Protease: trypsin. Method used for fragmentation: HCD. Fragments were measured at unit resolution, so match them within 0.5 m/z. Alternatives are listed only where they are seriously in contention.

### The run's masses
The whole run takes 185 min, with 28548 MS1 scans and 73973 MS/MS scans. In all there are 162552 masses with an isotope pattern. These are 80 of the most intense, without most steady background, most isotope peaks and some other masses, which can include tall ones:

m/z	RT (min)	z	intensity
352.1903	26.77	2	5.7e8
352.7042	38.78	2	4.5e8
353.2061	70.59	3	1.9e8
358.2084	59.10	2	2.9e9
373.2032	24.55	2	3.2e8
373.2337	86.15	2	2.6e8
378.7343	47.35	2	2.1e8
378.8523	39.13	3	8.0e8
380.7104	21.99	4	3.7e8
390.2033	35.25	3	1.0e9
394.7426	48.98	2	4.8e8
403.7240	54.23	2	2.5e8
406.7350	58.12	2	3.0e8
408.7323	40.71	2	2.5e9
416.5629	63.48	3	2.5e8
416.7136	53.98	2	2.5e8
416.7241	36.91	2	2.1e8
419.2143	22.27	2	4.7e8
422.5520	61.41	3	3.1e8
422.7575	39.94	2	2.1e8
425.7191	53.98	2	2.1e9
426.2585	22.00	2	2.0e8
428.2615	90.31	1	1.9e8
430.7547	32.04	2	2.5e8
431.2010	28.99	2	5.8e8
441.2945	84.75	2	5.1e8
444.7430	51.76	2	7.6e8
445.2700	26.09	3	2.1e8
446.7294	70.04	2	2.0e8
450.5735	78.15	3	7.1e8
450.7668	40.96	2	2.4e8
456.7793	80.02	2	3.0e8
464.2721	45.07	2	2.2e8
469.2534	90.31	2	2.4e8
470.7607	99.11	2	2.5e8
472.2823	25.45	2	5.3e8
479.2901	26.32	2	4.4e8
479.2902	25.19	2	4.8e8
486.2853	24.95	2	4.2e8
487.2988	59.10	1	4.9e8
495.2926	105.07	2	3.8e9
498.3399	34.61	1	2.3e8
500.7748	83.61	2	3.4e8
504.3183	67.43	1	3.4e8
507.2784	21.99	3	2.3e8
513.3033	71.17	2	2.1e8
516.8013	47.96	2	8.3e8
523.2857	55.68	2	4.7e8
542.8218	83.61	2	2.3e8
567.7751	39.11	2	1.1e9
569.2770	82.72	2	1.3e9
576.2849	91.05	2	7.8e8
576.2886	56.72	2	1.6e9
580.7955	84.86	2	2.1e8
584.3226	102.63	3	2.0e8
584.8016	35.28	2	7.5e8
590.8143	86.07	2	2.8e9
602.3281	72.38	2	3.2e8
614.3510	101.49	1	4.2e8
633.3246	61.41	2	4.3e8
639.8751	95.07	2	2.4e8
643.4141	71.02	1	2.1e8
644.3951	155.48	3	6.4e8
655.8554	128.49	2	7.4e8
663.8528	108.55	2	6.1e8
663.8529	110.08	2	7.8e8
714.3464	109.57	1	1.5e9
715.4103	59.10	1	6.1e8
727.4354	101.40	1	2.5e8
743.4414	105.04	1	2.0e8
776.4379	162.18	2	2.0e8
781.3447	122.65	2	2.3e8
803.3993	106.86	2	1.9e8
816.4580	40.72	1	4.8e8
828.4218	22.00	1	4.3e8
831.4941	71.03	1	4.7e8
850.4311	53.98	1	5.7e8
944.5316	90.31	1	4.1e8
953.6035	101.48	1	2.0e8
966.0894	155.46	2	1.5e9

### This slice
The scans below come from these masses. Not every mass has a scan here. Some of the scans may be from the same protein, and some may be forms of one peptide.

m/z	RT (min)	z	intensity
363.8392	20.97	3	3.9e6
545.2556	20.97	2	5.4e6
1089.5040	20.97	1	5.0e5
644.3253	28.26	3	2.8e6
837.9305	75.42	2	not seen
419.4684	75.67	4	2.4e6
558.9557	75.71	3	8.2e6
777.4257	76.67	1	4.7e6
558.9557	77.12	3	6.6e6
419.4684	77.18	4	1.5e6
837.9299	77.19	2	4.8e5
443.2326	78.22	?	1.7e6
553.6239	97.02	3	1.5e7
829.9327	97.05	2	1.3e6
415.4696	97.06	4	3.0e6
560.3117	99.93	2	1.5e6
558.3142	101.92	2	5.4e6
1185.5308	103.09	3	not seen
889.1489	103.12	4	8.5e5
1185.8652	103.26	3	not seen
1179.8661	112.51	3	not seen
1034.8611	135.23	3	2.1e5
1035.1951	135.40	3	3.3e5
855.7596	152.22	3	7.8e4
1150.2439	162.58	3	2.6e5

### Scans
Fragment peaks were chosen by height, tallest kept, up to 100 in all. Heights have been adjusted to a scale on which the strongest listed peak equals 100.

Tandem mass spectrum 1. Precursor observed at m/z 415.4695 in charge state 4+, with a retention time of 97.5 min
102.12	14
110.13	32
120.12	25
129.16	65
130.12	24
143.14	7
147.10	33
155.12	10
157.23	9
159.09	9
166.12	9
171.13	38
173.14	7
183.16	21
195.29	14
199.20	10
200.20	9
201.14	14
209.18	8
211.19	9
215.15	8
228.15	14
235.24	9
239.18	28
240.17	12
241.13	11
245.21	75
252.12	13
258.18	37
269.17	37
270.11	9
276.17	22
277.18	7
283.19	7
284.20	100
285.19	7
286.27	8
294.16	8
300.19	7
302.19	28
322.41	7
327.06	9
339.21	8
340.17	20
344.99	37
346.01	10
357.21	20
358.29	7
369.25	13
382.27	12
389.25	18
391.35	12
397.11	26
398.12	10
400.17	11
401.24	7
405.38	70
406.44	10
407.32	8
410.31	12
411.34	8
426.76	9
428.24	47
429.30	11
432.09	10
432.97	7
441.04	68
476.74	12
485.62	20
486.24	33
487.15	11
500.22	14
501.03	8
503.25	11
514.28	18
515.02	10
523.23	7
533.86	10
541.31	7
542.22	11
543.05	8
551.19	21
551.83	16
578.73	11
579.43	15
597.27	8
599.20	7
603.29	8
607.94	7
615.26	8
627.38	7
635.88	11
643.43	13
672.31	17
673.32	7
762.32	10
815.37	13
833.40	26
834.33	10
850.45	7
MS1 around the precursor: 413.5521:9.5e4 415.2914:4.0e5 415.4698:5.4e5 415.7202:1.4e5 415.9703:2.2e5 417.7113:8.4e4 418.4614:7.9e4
Hits:
- KVEAIMHAFENLEK, confident
Annotation: 110.13: H immonium, 120.12: F immonium, 129.16: y1-18, 147.10: y1, 211.19: b2-17, 228.15: b2, 276.17: y2, 339.21: b3-18, 357.21: b3, 389.25: y3, 405.38: b7(2+), 428.24: b4, 429.30: b4+i, 441.04: b8(2+), 503.25: y4, 514.28: b9(2+), 523.23: b5-18, 541.31: b5, 578.73: b10(2+), 615.26: y5-17, 635.88: b11(2+), 672.31: b6, 673.32: b6+i, 850.45: y7

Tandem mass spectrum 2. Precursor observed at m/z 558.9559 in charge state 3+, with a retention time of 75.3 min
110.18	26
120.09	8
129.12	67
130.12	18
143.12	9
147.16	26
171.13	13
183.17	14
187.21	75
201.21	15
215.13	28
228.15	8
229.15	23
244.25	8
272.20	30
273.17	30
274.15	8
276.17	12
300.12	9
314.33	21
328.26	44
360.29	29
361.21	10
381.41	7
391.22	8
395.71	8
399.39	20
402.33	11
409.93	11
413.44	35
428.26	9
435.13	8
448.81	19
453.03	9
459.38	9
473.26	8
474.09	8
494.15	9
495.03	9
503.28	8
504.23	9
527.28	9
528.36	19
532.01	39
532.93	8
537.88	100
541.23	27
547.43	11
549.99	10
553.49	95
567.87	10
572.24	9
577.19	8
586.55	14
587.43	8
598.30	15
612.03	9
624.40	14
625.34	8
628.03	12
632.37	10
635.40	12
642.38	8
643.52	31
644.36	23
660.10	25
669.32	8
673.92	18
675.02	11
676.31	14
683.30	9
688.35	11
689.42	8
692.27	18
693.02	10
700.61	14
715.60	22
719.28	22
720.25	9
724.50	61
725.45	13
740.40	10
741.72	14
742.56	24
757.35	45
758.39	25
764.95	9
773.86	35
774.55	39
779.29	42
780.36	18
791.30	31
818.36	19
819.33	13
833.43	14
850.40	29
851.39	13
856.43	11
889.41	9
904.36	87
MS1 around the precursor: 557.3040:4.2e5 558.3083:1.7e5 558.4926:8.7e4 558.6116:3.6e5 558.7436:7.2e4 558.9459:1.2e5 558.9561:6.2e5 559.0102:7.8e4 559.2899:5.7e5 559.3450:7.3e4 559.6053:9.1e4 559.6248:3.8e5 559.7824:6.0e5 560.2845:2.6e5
Against scan 1, the neutral mass is about 16.00 Da heavier. Shared peaks include that scan's b2, b4, b5, y1, y2, y4 and y7. Moved by the same mass, divided by the ion's charge: that scan's b6 to 688.35, b7(2+) to 413.44, b8(2+) to 448.81, b11(2+) to 643.52.
Hits:
- KVEAIM(ox)HAFENLEK, confident
Annotation: 110.18: H immonium, 120.09: F immonium, 129.12: y1-18, 147.16: y1, 228.15: b2, 276.17: y2, 413.44: b7(2+), 428.26: b4, 448.81: b8(2+), 494.15: y8(2+), 503.28: y4, 541.23: b5, 567.87: y9(2+), 624.40: y10(2+), 632.37: y5, 643.52: b11(2+), 688.35: b6, 700.61: b12(2+), 724.50: y12(2+), 764.95: b13(2+) or y13-18(2+), 773.86: y13(2+), 779.29: y6, 780.36: y6+i, 850.40: y7, 851.39: y7+i

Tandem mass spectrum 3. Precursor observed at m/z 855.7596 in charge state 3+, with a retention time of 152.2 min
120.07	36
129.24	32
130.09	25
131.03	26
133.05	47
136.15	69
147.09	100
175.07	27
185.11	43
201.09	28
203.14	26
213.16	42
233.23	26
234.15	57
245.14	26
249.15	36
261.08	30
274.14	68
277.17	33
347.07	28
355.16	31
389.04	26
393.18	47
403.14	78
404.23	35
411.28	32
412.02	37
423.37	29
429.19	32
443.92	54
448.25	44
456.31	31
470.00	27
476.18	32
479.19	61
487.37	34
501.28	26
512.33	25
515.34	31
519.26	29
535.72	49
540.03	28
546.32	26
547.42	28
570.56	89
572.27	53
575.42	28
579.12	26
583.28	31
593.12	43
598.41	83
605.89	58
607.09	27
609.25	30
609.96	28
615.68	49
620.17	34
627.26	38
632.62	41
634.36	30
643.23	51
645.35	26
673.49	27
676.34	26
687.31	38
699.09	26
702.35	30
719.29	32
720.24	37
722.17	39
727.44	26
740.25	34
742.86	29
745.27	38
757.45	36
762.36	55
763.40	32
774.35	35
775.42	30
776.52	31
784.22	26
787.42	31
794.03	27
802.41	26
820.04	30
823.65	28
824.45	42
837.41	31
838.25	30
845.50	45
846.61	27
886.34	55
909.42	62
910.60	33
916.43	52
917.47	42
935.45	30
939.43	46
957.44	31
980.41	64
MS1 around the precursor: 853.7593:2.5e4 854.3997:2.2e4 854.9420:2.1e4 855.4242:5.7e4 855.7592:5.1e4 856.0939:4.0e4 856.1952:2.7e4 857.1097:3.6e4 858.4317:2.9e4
Hits:
- EPTTESLQALC(cam)ALGLAM(ox)QDATLSK as its M+1 isotope, confident
Annotation: 147.09: y1, 234.15: y2, 347.07: y3, 429.19: b4, 448.25: y4, 501.28: y5-18, 519.26: y5, 547.42: y10(2+), 632.62: y12(2+), 634.36: y6, 645.35: b6, 727.44: b14-18(2+), 762.36: y7, 763.40: y7+i, 886.34: b8, 909.42: y8, 910.60: y8+i, 957.44: b9, 980.41: y9

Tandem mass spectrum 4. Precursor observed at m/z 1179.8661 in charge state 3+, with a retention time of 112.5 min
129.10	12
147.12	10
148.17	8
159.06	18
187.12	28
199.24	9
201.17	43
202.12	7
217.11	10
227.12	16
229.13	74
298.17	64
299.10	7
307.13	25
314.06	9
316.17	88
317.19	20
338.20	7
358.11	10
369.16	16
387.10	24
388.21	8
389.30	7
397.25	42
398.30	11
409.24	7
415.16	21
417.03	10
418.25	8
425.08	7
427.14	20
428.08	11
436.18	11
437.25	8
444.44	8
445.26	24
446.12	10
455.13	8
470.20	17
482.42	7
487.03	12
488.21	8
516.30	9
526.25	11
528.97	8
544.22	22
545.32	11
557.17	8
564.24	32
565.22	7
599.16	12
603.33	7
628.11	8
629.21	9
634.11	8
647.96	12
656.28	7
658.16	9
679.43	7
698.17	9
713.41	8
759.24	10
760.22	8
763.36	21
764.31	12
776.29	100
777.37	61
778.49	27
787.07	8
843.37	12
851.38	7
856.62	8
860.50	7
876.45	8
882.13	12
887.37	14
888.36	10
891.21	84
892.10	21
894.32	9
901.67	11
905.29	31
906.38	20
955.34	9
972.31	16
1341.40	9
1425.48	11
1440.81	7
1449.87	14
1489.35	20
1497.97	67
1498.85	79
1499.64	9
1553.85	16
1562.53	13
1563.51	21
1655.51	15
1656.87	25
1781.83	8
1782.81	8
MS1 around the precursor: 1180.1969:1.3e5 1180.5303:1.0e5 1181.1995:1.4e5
Hits:
- VESVEPSENEASKELEPEMEFEIEPDKEC(cam)K, confident
Annotation: 129.10: y1-18, 147.12: y1, 201.17: a2, 229.13: b2, 298.17: b3-18, 307.13: y2, 316.17: b3, 397.25: b4-18, 398.30: b4-18+i, 415.16: b4, 436.18: y3, 526.25: b5-18, 544.22: b5, 564.24: y4, 565.22: y4+i, 647.96: y10(2+), 679.43: y5, 776.29: y6, 777.37: y6+i, 856.62: y21(3+), 887.37: y7-18, 891.21: y14(2+), 905.29: y7, 906.38: y7+i, 955.34: y15(2+), 1341.40: y22(2+), 1497.97: y25(2+), 1562.53: y26(2+), 1655.51: y28(2+)

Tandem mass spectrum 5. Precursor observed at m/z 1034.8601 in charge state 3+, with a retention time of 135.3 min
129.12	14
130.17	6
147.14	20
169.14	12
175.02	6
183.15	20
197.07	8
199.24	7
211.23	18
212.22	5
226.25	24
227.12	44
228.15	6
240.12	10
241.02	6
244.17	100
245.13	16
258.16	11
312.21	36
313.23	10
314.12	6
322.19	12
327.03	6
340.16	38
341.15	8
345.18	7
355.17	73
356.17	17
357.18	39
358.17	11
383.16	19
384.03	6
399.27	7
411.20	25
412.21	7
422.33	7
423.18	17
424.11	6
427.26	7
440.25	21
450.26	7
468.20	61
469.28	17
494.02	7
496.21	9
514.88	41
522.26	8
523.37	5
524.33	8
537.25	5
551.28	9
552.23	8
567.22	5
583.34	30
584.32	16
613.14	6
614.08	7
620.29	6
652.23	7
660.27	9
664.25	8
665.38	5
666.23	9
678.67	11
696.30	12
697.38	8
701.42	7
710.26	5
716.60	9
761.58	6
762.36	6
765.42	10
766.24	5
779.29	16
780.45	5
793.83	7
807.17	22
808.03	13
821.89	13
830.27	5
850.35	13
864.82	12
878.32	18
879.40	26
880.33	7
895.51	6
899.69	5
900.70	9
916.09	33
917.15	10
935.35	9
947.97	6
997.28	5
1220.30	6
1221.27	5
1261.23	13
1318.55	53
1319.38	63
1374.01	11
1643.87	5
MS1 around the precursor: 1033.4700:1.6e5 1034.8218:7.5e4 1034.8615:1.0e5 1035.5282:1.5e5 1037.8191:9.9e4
Hits:
- LPEQPVDVPSEIADSSMTRPQELPELPK, confident
Annotation: 129.12: y1-18, 147.14: y1, 183.15: a2, 211.23: b2, 227.12: y2-17, 244.17: y2, 312.21: a3, 322.19: b3-18, 340.16: b3, 357.18: y3, 358.17: y3+i, 440.25: a4, 450.26: b4-18, 468.20: b4, 537.25: a5, 583.34: y5, 584.32: y5+i, 664.25: b6, 696.30: y6, 762.36: b7-17, 779.29: b7, 807.17: y14(2+), 864.82: y15(2+), 878.32: b8, 879.40: y24(3+), 1220.30: y22(2+), 1318.55: y24(2+), 1374.01: b25(2+) or y25-17(2+)

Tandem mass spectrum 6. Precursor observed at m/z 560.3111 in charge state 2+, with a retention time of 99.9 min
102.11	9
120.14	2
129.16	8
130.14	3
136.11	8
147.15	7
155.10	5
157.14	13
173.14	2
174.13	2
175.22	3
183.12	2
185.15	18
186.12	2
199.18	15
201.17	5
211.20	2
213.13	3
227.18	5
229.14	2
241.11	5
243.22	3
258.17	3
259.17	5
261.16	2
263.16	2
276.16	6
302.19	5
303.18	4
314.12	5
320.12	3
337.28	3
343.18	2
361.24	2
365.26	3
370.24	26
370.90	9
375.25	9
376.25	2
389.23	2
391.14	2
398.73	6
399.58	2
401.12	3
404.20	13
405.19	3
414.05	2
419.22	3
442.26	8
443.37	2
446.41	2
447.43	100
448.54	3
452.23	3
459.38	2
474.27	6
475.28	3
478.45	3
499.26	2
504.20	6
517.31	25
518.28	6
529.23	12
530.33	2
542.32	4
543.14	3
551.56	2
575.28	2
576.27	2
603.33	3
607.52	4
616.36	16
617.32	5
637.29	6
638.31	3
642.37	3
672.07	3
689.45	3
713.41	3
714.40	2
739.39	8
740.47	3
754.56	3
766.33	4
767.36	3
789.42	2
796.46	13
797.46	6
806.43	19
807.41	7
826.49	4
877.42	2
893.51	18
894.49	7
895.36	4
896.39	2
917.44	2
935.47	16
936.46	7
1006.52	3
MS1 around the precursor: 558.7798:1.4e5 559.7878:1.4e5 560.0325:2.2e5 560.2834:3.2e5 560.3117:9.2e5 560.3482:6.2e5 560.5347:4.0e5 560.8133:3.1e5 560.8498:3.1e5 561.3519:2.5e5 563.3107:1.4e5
Hits:
- LAEW(kyn)VLTQR, probable
Annotation: 157.14: a2, 175.22: y1, 185.15: b2, 303.18: y2, 314.12: b3, 404.20: y3, 405.19: y3+i, 499.26: y4-18, 504.20: b4, 517.31: y4, 518.28: y4+i, 603.33: b5, 616.36: y5, 617.32: y5+i, 806.43: y6, 807.41: y6+i, 935.47: y7, 936.46: y7+i, 1006.52: y8

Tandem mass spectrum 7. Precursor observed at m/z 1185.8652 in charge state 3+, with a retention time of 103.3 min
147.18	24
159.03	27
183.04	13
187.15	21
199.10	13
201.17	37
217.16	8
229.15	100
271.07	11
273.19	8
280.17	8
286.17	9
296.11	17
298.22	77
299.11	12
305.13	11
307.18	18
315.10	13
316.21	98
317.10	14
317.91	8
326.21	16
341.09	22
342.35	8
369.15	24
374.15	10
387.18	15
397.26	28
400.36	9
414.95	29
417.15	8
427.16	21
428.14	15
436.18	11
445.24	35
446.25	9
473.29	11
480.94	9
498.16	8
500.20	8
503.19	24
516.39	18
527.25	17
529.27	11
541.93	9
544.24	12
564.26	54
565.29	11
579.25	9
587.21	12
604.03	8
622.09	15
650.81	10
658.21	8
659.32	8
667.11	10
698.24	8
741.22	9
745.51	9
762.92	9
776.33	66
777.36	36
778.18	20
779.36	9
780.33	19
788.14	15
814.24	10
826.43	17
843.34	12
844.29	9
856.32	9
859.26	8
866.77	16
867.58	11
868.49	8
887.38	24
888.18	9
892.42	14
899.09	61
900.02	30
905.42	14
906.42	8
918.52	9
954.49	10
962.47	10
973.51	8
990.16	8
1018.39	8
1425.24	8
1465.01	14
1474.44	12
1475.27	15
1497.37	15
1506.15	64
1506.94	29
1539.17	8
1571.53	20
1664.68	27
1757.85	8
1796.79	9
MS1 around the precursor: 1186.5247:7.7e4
Hits:
- VESVEPSENEASKELEPEM(ox)EFEIEPDKEC(cam)K as its M+2 isotope, probable
Annotation: 147.18: y1, 201.17: a2, 229.15: b2, 298.22: b3-18, 307.18: y2, 316.21: b3, 397.26: b4-18, 436.18: y3, 544.24: b5, 564.26: y4, 565.29: y4+i, 776.33: y6, 777.36: y6+i, 887.38: y7-18, 888.18: y7-18+i, 899.09: y14(2+), 905.42: y7, 906.42: y7+i, 954.49: y15-18(2+) or b9-17, 1018.39: y8, 1506.15: y25(2+), 1757.85: b16, 1796.79: y14

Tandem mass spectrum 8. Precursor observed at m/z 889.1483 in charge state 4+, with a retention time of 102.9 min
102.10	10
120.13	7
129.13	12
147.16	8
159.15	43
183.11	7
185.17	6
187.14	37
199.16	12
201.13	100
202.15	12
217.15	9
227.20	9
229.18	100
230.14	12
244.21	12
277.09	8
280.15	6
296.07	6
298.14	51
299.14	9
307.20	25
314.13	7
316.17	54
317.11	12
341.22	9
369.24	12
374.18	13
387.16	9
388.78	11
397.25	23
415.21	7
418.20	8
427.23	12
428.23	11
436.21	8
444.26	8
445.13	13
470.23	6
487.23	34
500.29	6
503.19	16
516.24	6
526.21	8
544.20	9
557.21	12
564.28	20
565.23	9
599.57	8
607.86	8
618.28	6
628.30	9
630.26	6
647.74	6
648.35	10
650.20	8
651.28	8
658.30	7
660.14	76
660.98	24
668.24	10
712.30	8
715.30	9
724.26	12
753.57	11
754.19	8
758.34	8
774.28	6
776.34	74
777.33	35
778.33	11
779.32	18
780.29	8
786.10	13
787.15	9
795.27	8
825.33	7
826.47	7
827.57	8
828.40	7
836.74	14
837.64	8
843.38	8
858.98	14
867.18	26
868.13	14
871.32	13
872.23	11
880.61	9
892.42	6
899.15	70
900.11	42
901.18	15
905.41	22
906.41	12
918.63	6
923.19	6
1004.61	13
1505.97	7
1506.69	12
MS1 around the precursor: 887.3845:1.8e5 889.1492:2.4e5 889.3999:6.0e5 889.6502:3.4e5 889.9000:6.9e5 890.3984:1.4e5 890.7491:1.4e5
Against scan 4, the neutral mass is about 15.99 Da heavier. Shared peaks include scan 4's b5, y1, y2, y3, y4, y6, y7 and y10(2+). Shifted by that mass, divided by the ion's charge: that scan's y14(2+) to 899.15, y25(2+) to 1505.97.
Hits:
- VESVEPSENEASKELEPEM(ox)EFEIEPDKEC(cam)K, confident
Annotation: 120.13: F immonium, 129.13: y1-18, 147.16: y1, 201.13: a2, 229.18: b2, 298.14: b3-18, 307.20: y2, 316.17: b3, 388.78: y6(2+), 397.25: b4-18, 415.21: b4, 418.20: y3-18, 436.21: y3, 516.24: a5, 526.21: b5-18, 544.20: b5, 564.28: y4, 565.23: y4+i, 647.74: y10(2+), 712.30: y11(2+), 776.34: y6, 777.33: y6+i, 786.10: y12(2+), 795.27: y19(3+), 899.15: y14(2+), 905.41: y7, 906.41: y7+i, 1505.97: y25(2+)

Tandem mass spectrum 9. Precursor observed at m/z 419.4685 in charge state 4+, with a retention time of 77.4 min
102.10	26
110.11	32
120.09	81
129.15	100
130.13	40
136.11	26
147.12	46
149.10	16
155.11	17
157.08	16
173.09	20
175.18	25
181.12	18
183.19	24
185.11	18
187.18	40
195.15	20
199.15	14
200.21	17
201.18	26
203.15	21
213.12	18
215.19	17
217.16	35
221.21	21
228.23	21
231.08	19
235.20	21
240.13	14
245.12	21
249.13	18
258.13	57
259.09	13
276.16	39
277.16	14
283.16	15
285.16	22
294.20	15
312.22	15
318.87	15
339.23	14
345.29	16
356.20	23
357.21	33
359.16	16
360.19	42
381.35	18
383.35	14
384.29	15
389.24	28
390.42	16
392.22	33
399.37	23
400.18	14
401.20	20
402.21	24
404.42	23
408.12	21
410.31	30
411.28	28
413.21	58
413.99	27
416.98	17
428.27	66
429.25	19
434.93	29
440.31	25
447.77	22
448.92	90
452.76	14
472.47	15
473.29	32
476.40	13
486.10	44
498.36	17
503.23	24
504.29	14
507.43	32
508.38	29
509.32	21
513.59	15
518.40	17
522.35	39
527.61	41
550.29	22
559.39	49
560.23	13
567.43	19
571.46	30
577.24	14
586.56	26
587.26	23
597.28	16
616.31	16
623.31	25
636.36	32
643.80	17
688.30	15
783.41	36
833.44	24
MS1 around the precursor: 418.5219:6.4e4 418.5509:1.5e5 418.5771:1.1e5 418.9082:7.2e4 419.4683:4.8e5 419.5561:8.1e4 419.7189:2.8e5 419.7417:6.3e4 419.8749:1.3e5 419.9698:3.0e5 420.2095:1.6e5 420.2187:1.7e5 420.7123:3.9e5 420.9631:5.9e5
The same neutral mass as scan 2, in a different charge state, but 2 min later. Shared peaks include scan 2's b4, b6, b7(2+), b8(2+), b11(2+), y1, y2 and y4.
Hits:
- KVEAIM(ox)HAFENLEK, confident
Annotation: 110.11: H immonium, 120.09: F immonium, 129.15: y1-18, 147.12: y1, 200.21: a2, 228.23: b2, 276.16: y2, 339.23: b3-18, 357.21: b3, 389.24: y3, 413.21: b7(2+), 428.27: b4, 429.25: b4+i, 448.92: b8(2+), 503.23: y4, 522.35: b9(2+), 643.80: b11(2+), 688.30: b6

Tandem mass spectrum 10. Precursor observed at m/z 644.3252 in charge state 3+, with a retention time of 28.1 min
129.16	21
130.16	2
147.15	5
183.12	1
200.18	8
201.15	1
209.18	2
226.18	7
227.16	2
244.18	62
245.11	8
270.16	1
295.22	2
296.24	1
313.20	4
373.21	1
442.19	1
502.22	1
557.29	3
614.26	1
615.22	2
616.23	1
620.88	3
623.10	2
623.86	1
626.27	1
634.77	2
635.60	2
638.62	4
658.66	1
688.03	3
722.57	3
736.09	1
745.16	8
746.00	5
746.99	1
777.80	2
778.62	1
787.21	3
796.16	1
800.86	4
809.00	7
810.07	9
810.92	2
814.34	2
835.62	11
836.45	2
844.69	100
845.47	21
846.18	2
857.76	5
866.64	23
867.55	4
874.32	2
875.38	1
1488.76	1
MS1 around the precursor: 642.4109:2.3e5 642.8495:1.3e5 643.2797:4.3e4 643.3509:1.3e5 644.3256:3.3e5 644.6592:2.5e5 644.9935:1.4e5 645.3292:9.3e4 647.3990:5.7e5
Hits:
- QNN(deam)GRSETTKSRPETPK, unlikely
- QN(deam)NGRSETTKSRPETPK, unlikely
- Q(deam)NNGRSETTKSRPETPK, unlikely
Annotation (first sequence): 129.16: y1-18, 147.15: y1, 244.18: y2, 638.62: parent-18(3+), 787.21: b7, 835.62: b15-18(2+), 844.69: b15(2+)

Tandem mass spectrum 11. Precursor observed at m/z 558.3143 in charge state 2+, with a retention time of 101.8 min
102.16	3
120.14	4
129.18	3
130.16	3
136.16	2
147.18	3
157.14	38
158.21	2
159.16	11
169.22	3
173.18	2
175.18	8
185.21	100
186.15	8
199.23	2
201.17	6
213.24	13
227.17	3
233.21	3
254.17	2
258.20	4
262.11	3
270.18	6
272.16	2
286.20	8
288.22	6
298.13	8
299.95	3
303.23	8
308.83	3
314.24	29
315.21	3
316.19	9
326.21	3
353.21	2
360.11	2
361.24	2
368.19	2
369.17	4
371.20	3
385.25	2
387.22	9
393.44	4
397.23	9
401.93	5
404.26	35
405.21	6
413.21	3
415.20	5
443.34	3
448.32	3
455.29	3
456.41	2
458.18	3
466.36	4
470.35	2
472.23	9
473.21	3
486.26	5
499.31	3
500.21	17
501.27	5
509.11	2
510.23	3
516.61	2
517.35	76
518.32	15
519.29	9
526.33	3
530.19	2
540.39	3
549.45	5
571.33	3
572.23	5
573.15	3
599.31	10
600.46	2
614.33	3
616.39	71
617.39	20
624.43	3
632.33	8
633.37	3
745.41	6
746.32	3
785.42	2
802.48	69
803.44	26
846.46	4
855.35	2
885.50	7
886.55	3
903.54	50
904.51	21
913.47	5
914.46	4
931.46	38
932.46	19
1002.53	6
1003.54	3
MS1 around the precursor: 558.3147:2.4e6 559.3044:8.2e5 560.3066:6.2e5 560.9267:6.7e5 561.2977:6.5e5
Relative to scan 6, this peptide measures about 3.99 Da lighter. Recurring here: that scan's b2, b3, y1, y2, y3, y4 and y5. Shifted by that mass: scan 6's b4 to 500.21, b5 to 599.31, y6 to 802.48, y7 to 931.46, y8 to 1002.53.
Hits:
- LAEWVLTQR, confident
Annotation: 157.14: a2 or y1-18, 159.16: W immonium, 175.18: y1, 185.21: b2, 286.20: a3 or y2-17, 303.23: y2, 314.24: b3, 387.22: y3-17, 404.26: y3, 405.21: y3+i, 472.23: a4, 499.31: y4-18, 500.21: b4, 501.27: b4+i, 517.35: y4, 518.32: y4+i, 599.31: b5, 600.46: b5+i, 616.39: y5, 617.39: y5+i, 802.48: y6, 803.44: y6+i, 931.46: y7, 932.46: y7+i, 1002.53: y8, 1003.54: y8+i

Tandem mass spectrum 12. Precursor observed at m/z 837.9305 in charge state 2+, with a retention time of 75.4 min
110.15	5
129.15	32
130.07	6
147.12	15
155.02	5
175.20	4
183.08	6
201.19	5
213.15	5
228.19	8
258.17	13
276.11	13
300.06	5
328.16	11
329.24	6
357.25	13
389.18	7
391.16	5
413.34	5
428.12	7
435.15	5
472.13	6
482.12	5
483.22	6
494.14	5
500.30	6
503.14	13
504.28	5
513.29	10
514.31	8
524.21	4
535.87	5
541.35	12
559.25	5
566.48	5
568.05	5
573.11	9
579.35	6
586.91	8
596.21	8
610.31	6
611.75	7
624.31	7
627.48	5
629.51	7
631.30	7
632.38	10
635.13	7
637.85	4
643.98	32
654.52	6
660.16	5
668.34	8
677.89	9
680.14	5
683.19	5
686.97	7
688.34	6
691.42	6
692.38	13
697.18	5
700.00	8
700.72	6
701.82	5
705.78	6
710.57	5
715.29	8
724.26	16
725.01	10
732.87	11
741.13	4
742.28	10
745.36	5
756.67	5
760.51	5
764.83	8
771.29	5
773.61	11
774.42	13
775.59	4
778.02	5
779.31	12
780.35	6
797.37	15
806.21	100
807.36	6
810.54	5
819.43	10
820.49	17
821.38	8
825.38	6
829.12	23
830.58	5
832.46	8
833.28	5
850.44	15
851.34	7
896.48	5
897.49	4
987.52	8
Same neutral mass as scan 2, in a different charge state and at about the same time. The peaks in common include scan 2's b6, b11(2+), y1, y2, y5, y6, y7 and y12(2+).
Hits:
- KVEAIM(ox)HAFENLEK, confident
Annotation: 110.15: H immonium, 129.15: y1-18, 147.12: y1, 228.19: b2, 258.17: y2-18, 276.11: y2, 357.25: b3, 389.18: y3, 513.29: a5 or b9-18(2+), 541.35: b5, 632.38: y5, 643.98: b11(2+), 688.34: b6, 724.26: y12(2+), 779.31: y6, 780.35: y6+i, 825.38: b7, 829.12: parent-18(2+), 832.46: y7-18, 833.28: y7-18+i, 850.44: y7, 851.34: y7+i, 896.48: b8, 987.52: y8

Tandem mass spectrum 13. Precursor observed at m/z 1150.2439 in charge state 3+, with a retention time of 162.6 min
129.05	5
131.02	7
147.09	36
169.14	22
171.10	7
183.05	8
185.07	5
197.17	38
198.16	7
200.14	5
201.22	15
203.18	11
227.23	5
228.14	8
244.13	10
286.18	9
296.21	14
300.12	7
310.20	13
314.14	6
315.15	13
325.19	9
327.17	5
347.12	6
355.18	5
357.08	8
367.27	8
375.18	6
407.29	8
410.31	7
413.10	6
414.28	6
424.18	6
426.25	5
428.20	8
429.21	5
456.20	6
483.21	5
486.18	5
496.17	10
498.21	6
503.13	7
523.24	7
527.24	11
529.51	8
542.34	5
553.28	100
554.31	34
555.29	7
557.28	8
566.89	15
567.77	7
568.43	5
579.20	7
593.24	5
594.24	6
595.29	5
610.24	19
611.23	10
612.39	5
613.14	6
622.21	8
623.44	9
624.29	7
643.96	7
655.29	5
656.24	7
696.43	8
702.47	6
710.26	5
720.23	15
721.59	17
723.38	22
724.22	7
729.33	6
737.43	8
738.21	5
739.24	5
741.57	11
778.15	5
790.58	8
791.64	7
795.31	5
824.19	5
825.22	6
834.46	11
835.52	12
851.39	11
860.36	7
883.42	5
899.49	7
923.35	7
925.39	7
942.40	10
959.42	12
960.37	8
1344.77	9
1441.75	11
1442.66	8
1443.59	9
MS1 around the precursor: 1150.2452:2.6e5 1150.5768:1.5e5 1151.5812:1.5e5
Hits:
- ATMAQNENVVVQPVVAENIPVIPLSDS(ph)PPPSR, confident
Annotation: 244.13: y2-18, 286.18: b3-18, 357.08: b4-18, 375.18: b4, 456.20: y4, 486.18: b5-17, 503.13: b5, 553.28: y5, 554.31: y5+i, 566.89: y10(2+), 623.44: y11(2+), 720.23: y6, 721.59: y13(2+), 737.43: y7-98, 741.57: b14(2+), 860.36: b8, 899.49: y16(2+), 942.40: b9-17, 959.42: b9, 960.37: b9+i, 1344.77: y12, 1441.75: y13, 1442.66: y13+i

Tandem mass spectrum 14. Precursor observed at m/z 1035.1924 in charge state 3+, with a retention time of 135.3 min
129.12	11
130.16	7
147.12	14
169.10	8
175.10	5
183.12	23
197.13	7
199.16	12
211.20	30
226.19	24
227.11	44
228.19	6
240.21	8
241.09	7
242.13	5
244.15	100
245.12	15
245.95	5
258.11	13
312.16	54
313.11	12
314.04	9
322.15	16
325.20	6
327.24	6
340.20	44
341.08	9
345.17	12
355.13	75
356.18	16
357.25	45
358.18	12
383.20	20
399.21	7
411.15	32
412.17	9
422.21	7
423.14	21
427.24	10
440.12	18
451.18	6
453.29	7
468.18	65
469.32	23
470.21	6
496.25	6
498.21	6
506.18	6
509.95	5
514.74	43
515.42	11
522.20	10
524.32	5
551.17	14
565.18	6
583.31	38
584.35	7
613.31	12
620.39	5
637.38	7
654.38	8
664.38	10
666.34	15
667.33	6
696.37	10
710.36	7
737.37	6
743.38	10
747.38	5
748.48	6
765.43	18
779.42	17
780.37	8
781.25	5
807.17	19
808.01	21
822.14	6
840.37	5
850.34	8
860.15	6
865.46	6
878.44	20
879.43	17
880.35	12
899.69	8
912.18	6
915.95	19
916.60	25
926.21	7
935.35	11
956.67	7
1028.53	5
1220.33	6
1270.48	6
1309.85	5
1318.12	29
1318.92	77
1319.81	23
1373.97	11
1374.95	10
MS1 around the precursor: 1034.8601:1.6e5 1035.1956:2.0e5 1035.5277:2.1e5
Hits:
- LPEQPVDVPSEIADSSMTRPQELPELPK as its M+1 isotope, probable
Annotation: 129.12: y1-18, 147.12: y1, 183.12: a2, 211.20: b2, 226.19: y2-18, 227.11: y2-17, 244.15: y2, 312.16: a3, 322.15: b3-18, 340.20: b3, 357.25: y3, 358.18: y3+i, 451.18: b4-17, 468.18: b4, 469.32: b4+i, 583.31: y5, 584.35: y5+i, 654.38: y11(2+), 664.38: b6, 696.37: y6, 779.42: b7, 780.37: b7+i, 807.17: y14(2+), 878.44: b8, 956.67: y17(2+), 1220.33: y22(2+), 1318.12: y24(2+), 1373.97: b25(2+) or y25-17(2+)

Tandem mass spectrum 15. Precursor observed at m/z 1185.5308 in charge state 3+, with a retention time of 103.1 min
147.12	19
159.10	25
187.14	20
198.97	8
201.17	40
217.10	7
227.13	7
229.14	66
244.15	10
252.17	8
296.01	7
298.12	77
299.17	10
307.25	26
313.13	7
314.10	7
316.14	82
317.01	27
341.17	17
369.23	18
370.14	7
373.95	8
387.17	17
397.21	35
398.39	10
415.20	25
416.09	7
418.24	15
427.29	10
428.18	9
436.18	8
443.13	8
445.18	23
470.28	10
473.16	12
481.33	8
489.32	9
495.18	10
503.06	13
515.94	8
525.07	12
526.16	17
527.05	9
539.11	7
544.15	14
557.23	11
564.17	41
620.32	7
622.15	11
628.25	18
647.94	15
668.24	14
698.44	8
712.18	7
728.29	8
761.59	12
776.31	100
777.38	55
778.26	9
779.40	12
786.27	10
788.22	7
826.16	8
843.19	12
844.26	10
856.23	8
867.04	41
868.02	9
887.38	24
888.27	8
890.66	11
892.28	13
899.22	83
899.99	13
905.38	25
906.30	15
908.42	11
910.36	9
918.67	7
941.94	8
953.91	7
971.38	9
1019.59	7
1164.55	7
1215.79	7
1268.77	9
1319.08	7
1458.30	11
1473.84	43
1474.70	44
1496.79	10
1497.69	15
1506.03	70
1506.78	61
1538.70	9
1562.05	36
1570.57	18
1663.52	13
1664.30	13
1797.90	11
Hits:
- VESVEPSENEASKELEPEM(ox)EFEIEPDKEC(cam)K as its M+1 isotope, confident
Annotation: 147.12: y1, 201.17: a2, 229.14: b2, 298.12: b3-18, 307.25: y2, 316.14: b3, 387.17: a4, 397.21: b4-18, 398.39: b4-18+i, 415.20: b4, 416.09: b4+i, 418.24: y3-18, 436.18: y3, 526.16: b5-18, 544.15: b5, 564.17: y4, 647.94: y10(2+), 712.18: y11(2+), 728.29: b7, 776.31: y6, 777.38: y6+i, 887.38: y7-18, 888.27: y7-18+i, 899.22: y14(2+), 905.38: y7, 906.30: y7+i, 971.38: b9, 1268.77: b22(2+), 1496.79: y25-18(2+), 1497.69: b14-18, 1506.03: y25(2+), 1570.57: y12, 1663.52: y28(2+)

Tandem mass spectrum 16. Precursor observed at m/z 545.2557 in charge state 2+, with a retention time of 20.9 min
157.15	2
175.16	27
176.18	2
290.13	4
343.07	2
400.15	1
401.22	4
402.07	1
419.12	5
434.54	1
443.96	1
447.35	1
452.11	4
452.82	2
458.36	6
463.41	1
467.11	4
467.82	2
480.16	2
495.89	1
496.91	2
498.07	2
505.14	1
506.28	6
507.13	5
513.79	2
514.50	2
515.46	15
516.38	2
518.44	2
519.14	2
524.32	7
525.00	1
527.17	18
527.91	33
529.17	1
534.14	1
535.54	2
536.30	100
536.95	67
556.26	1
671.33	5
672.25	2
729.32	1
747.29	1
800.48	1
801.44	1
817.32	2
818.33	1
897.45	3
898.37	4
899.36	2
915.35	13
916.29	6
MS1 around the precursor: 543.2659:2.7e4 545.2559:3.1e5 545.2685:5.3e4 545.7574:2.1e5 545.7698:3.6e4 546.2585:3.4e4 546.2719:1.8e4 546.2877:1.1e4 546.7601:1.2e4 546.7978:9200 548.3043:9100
Hits:
- RGEGRDEDR, confident
Annotation: 175.16: y1, 290.13: y2, 401.22: y3-18, 402.07: y3-18+i, 419.12: y3, 467.11: y8(2+), 536.30: parent-18(2+), 671.33: b6, 897.45: b8-18, 898.37: b8-17, 899.36: b8-17+i, 915.35: b8

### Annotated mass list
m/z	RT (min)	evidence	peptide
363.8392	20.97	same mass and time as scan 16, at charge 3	RGEGRDEDR
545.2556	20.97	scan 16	RGEGRDEDR
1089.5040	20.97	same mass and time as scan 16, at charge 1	RGEGRDEDR
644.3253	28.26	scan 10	QNN(deam)GRSETTKSRPETPK (only a guess)
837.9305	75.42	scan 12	KVEAIM(ox)HAFENLEK
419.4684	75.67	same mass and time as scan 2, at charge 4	KVEAIM(ox)HAFENLEK
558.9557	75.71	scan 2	KVEAIM(ox)HAFENLEK
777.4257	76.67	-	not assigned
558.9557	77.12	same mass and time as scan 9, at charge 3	KVEAIM(ox)HAFENLEK
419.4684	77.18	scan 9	KVEAIM(ox)HAFENLEK
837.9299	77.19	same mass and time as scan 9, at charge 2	KVEAIM(ox)HAFENLEK
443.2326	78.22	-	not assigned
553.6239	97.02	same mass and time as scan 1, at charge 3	KVEAIMHAFENLEK
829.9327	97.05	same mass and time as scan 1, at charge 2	KVEAIMHAFENLEK
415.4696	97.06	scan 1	KVEAIMHAFENLEK
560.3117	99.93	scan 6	LAEW(kyn)VLTQR
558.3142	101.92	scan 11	LAEWVLTQR
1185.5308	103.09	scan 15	VESVEPSENEASKELEPEM(ox)EFEIEPDKEC(cam)K as its M+1 isotope
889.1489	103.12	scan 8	VESVEPSENEASKELEPEM(ox)EFEIEPDKEC(cam)K
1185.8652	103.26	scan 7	VESVEPSENEASKELEPEM(ox)EFEIEPDKEC(cam)K as its M+2 isotope
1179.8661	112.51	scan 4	VESVEPSENEASKELEPEMEFEIEPDKEC(cam)K
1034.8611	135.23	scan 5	LPEQPVDVPSEIADSSMTRPQELPELPK
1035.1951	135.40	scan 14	LPEQPVDVPSEIADSSMTRPQELPELPK as its M+1 isotope
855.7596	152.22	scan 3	EPTTESLQALC(cam)ALGLAM(ox)QDATLSK as its M+1 isotope
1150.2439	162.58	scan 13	ATMAQNENVVVQPVVAENIPVIPLSDS(ph)PPPSR